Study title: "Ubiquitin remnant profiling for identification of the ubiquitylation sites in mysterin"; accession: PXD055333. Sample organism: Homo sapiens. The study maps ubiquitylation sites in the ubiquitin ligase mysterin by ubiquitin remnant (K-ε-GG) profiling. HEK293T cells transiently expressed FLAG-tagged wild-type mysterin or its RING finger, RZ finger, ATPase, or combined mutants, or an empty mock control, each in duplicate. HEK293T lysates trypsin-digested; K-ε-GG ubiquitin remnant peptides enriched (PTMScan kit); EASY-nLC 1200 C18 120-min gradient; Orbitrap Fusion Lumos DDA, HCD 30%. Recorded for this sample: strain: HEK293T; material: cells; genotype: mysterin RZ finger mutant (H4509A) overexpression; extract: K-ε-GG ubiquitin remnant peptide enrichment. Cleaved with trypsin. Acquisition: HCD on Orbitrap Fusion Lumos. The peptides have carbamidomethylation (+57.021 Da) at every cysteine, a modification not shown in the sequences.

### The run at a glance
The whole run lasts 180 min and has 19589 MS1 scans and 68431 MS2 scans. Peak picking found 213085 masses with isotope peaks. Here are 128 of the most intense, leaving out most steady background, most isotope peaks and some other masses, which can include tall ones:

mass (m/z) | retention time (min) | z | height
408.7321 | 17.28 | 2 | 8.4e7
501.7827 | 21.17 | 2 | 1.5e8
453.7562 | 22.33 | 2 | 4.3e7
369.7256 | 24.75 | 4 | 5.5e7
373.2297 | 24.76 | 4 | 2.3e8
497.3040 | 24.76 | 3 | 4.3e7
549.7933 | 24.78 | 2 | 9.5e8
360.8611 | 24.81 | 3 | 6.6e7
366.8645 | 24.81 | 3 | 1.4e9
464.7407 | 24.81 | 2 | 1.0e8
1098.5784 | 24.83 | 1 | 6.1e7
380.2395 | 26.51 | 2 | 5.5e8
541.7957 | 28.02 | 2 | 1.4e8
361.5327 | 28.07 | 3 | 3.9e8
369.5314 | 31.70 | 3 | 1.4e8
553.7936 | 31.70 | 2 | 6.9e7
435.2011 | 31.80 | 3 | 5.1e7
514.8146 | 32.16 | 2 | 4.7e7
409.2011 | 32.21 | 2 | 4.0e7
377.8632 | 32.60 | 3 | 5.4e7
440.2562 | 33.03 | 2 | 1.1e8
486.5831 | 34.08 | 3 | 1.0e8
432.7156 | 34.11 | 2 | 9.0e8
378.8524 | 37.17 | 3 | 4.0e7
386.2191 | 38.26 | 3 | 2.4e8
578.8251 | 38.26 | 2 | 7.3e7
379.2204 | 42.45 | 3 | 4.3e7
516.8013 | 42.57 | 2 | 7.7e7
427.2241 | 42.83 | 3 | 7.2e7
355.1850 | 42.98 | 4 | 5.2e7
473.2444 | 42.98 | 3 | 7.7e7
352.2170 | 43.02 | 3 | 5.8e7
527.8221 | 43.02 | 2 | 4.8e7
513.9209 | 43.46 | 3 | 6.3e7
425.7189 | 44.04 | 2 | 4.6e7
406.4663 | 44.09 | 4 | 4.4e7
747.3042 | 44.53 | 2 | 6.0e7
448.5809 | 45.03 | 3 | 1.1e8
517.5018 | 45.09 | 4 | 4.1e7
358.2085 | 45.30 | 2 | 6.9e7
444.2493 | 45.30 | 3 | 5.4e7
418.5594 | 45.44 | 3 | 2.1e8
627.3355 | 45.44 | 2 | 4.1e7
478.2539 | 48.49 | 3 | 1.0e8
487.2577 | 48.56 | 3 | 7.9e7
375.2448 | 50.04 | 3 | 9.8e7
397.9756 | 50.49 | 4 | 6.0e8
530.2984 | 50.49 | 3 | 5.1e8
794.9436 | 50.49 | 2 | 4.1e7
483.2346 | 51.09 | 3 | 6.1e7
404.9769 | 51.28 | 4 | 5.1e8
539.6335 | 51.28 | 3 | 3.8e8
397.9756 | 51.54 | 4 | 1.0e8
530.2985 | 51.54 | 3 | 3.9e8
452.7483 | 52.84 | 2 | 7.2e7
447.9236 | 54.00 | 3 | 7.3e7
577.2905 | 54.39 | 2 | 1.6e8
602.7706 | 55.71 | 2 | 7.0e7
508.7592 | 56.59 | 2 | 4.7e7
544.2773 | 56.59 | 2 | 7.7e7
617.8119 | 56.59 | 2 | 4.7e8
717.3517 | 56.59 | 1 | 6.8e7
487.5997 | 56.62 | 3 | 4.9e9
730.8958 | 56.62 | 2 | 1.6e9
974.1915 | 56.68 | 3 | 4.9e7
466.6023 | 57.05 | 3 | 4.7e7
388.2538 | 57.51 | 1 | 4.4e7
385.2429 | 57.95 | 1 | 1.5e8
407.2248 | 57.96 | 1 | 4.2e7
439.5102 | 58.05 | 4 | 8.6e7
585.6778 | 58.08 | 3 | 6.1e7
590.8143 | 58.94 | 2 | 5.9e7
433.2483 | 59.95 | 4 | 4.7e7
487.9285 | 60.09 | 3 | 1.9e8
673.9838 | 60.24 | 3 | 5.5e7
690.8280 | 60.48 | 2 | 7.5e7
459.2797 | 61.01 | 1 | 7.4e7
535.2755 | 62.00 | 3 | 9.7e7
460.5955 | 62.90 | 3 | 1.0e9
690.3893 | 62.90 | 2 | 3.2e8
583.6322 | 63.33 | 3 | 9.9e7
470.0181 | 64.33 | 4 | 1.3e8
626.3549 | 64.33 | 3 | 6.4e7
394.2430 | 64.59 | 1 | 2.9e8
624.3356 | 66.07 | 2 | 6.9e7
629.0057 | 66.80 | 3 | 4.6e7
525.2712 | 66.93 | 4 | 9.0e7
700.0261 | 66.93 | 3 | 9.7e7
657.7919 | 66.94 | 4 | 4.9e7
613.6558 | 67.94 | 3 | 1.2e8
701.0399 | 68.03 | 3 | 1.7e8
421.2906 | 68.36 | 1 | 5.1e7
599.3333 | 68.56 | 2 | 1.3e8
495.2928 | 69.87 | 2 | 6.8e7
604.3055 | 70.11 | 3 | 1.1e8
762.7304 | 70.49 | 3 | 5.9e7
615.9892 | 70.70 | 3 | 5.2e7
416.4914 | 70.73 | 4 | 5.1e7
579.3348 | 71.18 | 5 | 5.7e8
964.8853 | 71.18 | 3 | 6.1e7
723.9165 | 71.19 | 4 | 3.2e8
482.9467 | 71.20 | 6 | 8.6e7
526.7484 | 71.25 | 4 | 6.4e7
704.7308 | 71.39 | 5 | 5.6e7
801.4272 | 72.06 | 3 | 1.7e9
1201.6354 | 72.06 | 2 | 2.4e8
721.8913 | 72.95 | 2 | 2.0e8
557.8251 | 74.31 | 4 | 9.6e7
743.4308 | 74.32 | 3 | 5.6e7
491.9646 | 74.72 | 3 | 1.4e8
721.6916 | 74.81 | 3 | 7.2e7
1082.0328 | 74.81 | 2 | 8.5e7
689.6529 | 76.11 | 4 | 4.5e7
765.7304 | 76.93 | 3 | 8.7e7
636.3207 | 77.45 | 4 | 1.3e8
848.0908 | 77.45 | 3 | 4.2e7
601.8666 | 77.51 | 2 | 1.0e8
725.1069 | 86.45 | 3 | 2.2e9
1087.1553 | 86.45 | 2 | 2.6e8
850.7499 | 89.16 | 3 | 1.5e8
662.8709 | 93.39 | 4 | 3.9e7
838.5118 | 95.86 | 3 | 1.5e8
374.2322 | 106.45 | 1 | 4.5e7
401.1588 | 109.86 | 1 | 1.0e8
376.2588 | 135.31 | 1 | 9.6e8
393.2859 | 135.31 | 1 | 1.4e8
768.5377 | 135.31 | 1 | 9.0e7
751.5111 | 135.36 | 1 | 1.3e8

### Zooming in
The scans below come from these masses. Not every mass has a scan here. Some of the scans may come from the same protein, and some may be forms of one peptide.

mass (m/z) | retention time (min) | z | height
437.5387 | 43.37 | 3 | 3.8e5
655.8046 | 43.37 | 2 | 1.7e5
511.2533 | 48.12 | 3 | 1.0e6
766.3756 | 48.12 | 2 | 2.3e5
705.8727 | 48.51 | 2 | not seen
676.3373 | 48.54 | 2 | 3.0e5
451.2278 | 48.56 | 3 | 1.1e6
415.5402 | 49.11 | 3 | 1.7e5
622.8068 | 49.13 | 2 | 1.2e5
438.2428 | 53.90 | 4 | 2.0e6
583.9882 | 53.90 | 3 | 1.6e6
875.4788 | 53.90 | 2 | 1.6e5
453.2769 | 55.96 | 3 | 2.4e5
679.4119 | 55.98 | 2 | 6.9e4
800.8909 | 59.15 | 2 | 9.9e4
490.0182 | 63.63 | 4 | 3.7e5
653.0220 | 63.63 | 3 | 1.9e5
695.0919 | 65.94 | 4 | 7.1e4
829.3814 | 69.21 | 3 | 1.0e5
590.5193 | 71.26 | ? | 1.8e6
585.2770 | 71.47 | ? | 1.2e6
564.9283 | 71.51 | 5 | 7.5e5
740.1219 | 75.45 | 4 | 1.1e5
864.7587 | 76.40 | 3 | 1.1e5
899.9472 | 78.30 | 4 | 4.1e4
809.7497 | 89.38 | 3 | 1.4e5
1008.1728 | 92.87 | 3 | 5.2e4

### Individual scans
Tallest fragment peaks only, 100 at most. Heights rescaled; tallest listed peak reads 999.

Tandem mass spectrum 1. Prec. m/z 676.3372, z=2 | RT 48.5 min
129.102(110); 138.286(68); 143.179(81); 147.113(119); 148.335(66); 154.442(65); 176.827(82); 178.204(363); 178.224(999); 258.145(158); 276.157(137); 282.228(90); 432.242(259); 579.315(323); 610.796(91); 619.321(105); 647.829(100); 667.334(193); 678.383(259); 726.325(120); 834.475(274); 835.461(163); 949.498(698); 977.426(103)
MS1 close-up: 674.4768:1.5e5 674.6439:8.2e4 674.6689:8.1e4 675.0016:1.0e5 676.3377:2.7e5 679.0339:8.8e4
Assigned peaks: y1-H2O 129.102, y1 147.113, y2-H2O 258.145, y2 276.157, y4 432.242, y5 579.315, precursor-H2O 2+ 667.334, y6 678.383, y8 834.475, y9 949.498
Candidates:
1. CK[GG]DGVVFGVEK	99%
Protein: Proteasome subunit alpha type-3 (PSMA3, P25788)

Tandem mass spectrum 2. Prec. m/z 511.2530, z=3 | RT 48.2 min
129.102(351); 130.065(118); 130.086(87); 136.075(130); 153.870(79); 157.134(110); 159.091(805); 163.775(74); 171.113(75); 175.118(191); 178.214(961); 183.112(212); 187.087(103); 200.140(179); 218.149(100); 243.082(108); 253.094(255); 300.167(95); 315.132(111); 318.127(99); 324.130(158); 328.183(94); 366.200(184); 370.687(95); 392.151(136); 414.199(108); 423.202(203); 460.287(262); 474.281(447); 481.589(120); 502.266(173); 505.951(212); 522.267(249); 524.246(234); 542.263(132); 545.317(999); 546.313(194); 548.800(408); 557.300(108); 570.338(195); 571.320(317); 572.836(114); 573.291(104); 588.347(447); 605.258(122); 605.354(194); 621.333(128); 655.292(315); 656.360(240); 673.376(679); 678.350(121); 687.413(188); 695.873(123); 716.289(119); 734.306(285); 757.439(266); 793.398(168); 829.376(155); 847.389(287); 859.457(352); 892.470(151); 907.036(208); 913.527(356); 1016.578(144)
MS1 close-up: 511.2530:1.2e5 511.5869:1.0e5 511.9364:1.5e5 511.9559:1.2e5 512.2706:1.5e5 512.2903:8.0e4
Assigned peaks: immonium W 159.091, y1 175.118, a2 200.140, internal ADQ 315.132, b4 414.199, y3 474.281, b5-H2O 524.246, b5 542.263, y4 545.317, b6-H2O 655.292, y5 673.376, y6 859.457
Candidates:
1. QVADQMWQAGK[GG]R	99%
Protein: Protein YIPF3 (YIPF3, Q9GZM5)
Likely also present: DHAVVVGVYRPPPK/3 at m/z 511.96, with b2 253.094, b3 324.130, b4 423.202, b5 522.267, b6 621.333, y6 757.439, y8 913.527

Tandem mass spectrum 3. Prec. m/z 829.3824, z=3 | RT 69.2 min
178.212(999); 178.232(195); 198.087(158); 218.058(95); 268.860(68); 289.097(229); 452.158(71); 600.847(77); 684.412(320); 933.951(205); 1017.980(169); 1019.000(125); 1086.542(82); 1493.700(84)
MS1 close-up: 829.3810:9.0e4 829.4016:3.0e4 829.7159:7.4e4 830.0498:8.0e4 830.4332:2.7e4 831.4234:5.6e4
Assigned peaks: b2 218.058, b3 289.097, b4 452.158, y5 684.412, y15 2+ 933.951, y17 2+ 1017.980, y9 1086.542, y12 1493.700
Candidates:
1. GCAYPAPYLDEYGETDPGLK[GG]R	90%
Protein: E3 ubiquitin-protein ligase UBR1 (UBR1, Q8IWV7)

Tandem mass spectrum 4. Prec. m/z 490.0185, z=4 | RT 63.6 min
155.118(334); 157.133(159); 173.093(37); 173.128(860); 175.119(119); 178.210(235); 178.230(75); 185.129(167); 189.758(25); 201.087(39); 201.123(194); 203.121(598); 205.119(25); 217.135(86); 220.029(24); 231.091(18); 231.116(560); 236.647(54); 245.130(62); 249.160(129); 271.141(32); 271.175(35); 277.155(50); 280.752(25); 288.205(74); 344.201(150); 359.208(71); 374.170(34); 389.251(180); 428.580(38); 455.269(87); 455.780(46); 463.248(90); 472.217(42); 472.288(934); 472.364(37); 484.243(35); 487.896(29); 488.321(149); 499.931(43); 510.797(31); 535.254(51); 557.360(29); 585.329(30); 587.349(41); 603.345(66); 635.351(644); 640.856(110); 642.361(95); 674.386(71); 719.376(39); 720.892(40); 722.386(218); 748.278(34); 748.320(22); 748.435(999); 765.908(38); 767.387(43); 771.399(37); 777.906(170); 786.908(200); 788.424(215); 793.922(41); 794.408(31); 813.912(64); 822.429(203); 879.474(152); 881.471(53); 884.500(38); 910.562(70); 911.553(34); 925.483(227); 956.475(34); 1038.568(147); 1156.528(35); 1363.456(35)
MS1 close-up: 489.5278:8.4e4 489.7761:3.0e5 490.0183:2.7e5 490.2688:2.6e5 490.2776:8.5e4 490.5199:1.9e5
Assigned peaks: a2 173.128, y1 175.119, b2 201.123, y2-NH3 271.175, y2 288.205, y3 389.251, y8 2+ 463.248, y4 488.321, internal EYK[GG] 535.254, y5 603.345, y10 2+ 640.856, y6 674.386, y11 2+ 722.386, y7-NH3 771.399, y12-H2O 2+ 777.906, y12 2+ 786.908, y7 788.424, y13-NH3 2+ 813.912, y13 2+ 822.429, y8 925.483, y9 1038.568
Candidates:
1. SILAEYK[GG]IHNADVTLR	99%
Protein: Developmentally-regulated GTP-binding protein 1 (DRG1, Q9Y295)

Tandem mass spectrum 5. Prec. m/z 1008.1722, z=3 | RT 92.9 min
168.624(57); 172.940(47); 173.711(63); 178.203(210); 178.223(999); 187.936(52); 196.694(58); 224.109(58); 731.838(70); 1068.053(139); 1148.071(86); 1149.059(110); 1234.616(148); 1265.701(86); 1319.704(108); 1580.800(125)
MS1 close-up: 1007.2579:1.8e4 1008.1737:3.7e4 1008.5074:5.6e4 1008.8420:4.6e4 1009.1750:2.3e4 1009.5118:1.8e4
Assigned peaks: y18 2+ 1068.053, y19 2+ 1148.071, y10 1265.701, y13 1580.800
Candidates:
1. GGINLTATCPQSELDAETVK[GG]SILAEYK	35%
2. GGINLTATCPQSELDAETVKSILAEYK[GG]	25%
3. something unlisted	40%
The doubt is over which residue is modified.
Protein: Developmentally-regulated GTP-binding protein 1 (DRG1, Q9Y295), if the peptide is right

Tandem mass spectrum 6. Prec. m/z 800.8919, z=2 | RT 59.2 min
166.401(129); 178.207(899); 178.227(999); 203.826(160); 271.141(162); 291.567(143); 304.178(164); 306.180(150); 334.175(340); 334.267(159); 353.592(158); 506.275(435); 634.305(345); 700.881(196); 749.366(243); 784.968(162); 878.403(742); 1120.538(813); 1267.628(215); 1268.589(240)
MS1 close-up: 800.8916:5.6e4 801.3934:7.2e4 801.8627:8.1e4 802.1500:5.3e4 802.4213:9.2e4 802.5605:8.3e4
Assigned peaks: a3 306.180, b3 334.175, y4 506.275, y9 2+ 634.305, y6 749.366, y7 878.403, y8 1120.538, y9 1267.628
Candidates:
1. YGLFK[GG]EENPYAR	90%
Protein: Pituitary tumor-transforming gene 1 protein-interacting protein (PTTG1IP, P53801)

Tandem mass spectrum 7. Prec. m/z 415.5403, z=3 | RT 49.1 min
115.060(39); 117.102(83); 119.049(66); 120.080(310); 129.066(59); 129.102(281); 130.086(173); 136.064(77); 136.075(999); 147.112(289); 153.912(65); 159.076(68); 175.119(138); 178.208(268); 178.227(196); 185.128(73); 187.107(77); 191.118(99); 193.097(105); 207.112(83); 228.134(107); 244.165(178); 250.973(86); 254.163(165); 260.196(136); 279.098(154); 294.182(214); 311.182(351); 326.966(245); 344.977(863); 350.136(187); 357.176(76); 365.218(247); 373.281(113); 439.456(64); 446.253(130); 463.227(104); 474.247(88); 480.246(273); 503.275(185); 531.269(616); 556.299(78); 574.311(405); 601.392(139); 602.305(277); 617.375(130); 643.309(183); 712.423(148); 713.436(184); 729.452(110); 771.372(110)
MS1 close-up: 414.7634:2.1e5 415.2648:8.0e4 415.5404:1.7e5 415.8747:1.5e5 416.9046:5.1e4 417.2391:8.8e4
Assigned peaks: immonium F 120.080, internal GA 129.066, y1-H2O 129.102, y1-NH3 130.086, immonium Y 136.075, y1 147.112, b2 254.163, internal YD 279.098, y2 294.182, b3 311.182, internal AYD 350.136, y3 365.218, a4 446.253, b4 474.247, y4 480.246, a5 503.275, b5 531.269, a6 574.311, b6 602.305, y5 643.309, y7 771.372
Candidates:
1. RPGYGAYDAFK	99%
Protein: Eukaryotic translation initiation factor 2 subunit 1 (EIF2S1, P05198)

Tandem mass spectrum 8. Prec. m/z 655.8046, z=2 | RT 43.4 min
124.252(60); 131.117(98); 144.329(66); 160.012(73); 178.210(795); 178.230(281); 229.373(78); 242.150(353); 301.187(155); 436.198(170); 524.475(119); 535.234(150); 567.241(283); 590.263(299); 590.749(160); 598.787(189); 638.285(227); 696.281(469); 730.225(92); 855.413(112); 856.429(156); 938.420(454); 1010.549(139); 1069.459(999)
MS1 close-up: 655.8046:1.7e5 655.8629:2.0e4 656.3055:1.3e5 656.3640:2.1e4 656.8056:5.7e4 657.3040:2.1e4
Assigned peaks: b2 242.150, y3 436.198, y7 2+ 535.234, y4 567.241, y8-H2O 2+ 590.263, y8-NH3 2+ 590.749, y5 696.281, y6 938.420, y7 1069.459
Candidates:
1. LQMK[GG]EMTCR	99%
Protein: Proteasome subunit alpha type-3 (PSMA3, P25788)

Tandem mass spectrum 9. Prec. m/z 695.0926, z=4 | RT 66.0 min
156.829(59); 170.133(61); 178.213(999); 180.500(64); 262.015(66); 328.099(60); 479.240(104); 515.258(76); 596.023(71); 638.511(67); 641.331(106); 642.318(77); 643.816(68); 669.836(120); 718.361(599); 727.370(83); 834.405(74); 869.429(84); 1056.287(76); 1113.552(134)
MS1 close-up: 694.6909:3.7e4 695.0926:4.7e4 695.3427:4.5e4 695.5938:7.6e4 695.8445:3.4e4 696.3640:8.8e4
Assigned peaks: y14 3+ 479.240, y12 2+ 641.331, y13 2+ 669.836, y14 2+ 718.361, y6 727.370, y10 1113.552
Candidates:
1. ALK[GG]EELQAAGGCPGPAGDTLLHCAAR	60%
2. something unlisted	40%
Protein: Ankyrin repeat domain-containing protein 16 (ANKRD16, Q6P6B7), if the peptide is right

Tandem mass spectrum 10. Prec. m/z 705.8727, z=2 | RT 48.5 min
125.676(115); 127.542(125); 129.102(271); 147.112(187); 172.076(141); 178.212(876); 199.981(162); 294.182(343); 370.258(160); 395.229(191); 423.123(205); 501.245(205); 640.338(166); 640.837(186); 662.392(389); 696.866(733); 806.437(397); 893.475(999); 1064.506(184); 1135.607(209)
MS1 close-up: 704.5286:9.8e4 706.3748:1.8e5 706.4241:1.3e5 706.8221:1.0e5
Assigned peaks: y1-H2O 129.102, y1 147.112, y2 294.182, y3 395.229, b3-NH3 501.245, y6 662.392, precursor-H2O 2+ 696.866, y8 806.437, y9 893.475, y10 1135.607
Candidates:
1. QFK[GG]SGSPVATFK	99%
Protein: Glutamate-rich WD repeat-containing protein 1 (GRWD1, Q9BQ67)

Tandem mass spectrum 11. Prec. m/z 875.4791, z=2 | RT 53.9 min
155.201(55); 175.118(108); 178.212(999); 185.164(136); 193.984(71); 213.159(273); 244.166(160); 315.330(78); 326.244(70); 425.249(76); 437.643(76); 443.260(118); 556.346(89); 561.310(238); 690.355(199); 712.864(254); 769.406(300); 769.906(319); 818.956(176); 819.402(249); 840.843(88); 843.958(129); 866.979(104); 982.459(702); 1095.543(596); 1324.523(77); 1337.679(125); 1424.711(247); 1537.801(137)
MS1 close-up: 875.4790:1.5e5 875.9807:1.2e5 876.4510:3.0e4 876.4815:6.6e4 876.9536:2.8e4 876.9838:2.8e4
Assigned peaks: y1 175.118, a2 185.164, b2 213.159, b3 326.244, internal LSK[GG]-H2O 425.249, internal LSK[GG] 443.260, internal LSK[GG]L 556.346, y5 561.310, y6 690.355, y11 2+ 712.864, y12 2+ 769.406, y12 2+ iso1 769.906, y7 819.402, y8 982.459, y9 1095.543, y10 1337.679, y11 1424.711, y12 1537.801
Candidates:
1. LVLSK[GG]LYEEGSNKR	99%
Protein: Proteasome subunit alpha type-3 (PSMA3, P25788)

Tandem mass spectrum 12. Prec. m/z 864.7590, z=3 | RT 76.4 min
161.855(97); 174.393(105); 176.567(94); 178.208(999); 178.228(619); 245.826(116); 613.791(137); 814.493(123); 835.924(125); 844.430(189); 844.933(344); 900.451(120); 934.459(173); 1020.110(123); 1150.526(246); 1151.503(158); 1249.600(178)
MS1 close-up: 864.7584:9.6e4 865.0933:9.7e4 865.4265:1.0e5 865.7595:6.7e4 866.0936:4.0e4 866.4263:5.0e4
Assigned peaks: b10-H2O 2+ 613.791, y14-NH3 2+ 835.924, y14 2+ 844.430, y14 2+ iso1 844.933, y15-NH3 2+ 900.451, y8 934.459, y10 1150.526, y11 1249.600
Candidates:
1. GVFNVQMEPK[GG]VVTDTDETELAR	60%
2. something unlisted	40%
Protein: Eukaryotic translation initiation factor 2 subunit 1 (EIF2S1, P05198), if the peptide is right

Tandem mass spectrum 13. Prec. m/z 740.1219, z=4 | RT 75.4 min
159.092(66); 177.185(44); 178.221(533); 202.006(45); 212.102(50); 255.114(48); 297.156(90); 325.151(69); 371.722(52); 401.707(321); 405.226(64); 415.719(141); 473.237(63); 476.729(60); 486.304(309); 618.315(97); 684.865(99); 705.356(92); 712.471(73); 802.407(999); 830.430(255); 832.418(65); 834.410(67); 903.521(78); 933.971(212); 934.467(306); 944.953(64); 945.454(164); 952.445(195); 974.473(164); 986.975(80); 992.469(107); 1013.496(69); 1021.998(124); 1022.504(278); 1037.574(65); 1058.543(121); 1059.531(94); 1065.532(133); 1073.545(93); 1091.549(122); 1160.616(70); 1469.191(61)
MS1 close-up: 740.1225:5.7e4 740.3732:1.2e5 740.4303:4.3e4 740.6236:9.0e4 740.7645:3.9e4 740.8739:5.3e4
Assigned peaks: immonium W 159.092, y7 2+ 401.707, b4 405.226, y5 618.315, y6 705.356, y7 802.407, b8 834.410, y17 2+ 933.971, y17 2+ iso1 934.467, b10-H2O 974.473, b10 992.469, b20-NH3 2+ 1013.496, b20 2+ 1021.998, b20 2+ iso1 1022.504, b11-H2O 1073.545, b11 1091.549
Candidates:
1. GPHLVQSDGTVPFWAHAGNAIPSSDQIR	90%
Protein: Protein ERGIC-53 (LMAN1, P49257)

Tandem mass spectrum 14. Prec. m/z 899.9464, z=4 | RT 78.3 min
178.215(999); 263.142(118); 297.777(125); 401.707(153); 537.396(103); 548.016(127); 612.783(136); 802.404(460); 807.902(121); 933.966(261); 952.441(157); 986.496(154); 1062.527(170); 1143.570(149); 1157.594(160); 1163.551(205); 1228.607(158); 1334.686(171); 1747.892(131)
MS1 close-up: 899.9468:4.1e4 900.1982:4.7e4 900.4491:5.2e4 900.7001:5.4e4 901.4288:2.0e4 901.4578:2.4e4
Compared with scan 13, the neutral mass is about 639.30 Da heavier. The peaks in common include that scan's y7, y7 2+ and y17 2+.
Assigned peaks: y7 2+ 401.707, y7 802.404, y17 2+ 933.966, y28 3+ 986.496, y20 2+ 1062.527, y11 1157.594, y22 2+ 1163.551, y12 1228.607
Candidates:
1. YSFK[GG]GPHLVQSDGTVPFWAHAGNAIPSSDQIR	60%
2. something unlisted	40%
Protein: Protein ERGIC-53 (LMAN1, P49257), if the peptide is right

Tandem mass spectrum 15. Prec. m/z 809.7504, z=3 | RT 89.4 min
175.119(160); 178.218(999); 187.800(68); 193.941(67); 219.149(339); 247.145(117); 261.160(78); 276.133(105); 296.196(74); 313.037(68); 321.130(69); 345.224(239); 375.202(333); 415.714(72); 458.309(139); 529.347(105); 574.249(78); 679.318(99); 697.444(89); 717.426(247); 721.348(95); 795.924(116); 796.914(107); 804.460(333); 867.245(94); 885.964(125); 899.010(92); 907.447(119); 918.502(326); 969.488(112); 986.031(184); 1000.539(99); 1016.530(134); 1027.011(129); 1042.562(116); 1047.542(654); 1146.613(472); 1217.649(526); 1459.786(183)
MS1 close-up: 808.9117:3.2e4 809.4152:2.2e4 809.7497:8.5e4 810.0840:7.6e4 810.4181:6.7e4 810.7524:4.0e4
Assigned peaks: y1 175.119, a2 219.149, b2 247.145, internal FQ 276.133, y3 345.224, b3 375.202, y4 458.309, y5 529.347, y7 717.426, y14 2+ 795.924, y8 804.460, y9 918.502, y10 1047.542, y11 1146.613, y12 1217.649, y13 1459.786
Candidates:
1. VFQVEYAMK[GG]AVENSSTAIGIR	99%
Protein: Proteasome subunit alpha type-3 (PSMA3, P25788)

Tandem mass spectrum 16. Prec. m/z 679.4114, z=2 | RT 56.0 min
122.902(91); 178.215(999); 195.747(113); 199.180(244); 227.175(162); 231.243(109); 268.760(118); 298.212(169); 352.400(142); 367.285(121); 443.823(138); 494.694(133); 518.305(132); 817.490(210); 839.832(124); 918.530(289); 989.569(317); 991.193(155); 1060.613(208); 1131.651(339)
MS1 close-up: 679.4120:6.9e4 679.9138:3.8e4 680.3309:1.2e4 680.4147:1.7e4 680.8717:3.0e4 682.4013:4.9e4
Assigned peaks: a2 199.180, b2 227.175, b3 298.212, y3 518.305, y6 817.490, y7 918.530, y8 989.569, y9 1060.613, y10 1131.651
Candidates:
1. LIAAATSVLK[GG]TR	99%
Protein: Cyclin-C (CCNC, P24863)

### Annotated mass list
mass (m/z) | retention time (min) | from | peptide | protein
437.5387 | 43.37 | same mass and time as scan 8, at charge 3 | LQMK[GG]EMTCR | PSMA3
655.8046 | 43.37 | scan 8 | LQMK[GG]EMTCR | PSMA3
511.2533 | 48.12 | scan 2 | QVADQMWQAGK[GG]R | YIPF3
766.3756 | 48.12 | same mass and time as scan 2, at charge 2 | QVADQMWQAGK[GG]R | YIPF3
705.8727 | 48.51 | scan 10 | QFK[GG]SGSPVATFK | GRWD1
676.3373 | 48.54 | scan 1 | CK[GG]DGVVFGVEK | PSMA3
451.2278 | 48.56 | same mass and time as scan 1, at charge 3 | CK[GG]DGVVFGVEK | PSMA3
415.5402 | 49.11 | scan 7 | RPGYGAYDAFK | EIF2S1
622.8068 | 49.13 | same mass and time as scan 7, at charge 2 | RPGYGAYDAFK | EIF2S1
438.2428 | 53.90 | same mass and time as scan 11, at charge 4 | LVLSK[GG]LYEEGSNKR | PSMA3
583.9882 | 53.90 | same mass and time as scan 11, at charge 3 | LVLSK[GG]LYEEGSNKR | PSMA3
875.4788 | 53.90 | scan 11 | LVLSK[GG]LYEEGSNKR | PSMA3
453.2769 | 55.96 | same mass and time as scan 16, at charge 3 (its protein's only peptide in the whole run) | LIAAATSVLK[GG]TR | CCNC (rests on one peptide)
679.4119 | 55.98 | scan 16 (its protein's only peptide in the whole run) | LIAAATSVLK[GG]TR | CCNC (rests on one peptide)
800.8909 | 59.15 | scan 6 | YGLFK[GG]EENPYAR | PTTG1IP
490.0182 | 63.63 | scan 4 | SILAEYK[GG]IHNADVTLR | DRG1
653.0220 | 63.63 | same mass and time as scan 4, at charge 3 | SILAEYK[GG]IHNADVTLR | DRG1
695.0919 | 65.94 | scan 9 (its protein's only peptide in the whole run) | ALK[GG]EELQAAGGCPGPAGDTLLHCAAR (uncertain) | ANKRD16, if the peptide is right (rests on one peptide)
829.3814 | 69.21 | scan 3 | GCAYPAPYLDEYGETDPGLK[GG]R | UBR1
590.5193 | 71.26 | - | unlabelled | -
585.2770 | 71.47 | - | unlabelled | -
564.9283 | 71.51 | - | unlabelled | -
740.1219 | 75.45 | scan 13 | GPHLVQSDGTVPFWAHAGNAIPSSDQIR | LMAN1
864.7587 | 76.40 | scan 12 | GVFNVQMEPK[GG]VVTDTDETELAR (uncertain) | EIF2S1, if the peptide is right
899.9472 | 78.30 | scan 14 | YSFK[GG]GPHLVQSDGTVPFWAHAGNAIPSSDQIR (uncertain) | LMAN1, if the peptide is right
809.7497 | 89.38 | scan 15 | VFQVEYAMK[GG]AVENSSTAIGIR | PSMA3
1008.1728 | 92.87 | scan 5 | GGINLTATCPQSELDAETVK[GG]SILAEYK (only a guess) | DRG1, if the peptide is right

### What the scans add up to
- Scans 1, 8, 11 and 15: 4 peptides of Proteasome subunit alpha type-3 (PSMA3, P25788). These scans cover residues 21-66 and 180-188 of its 255 residues.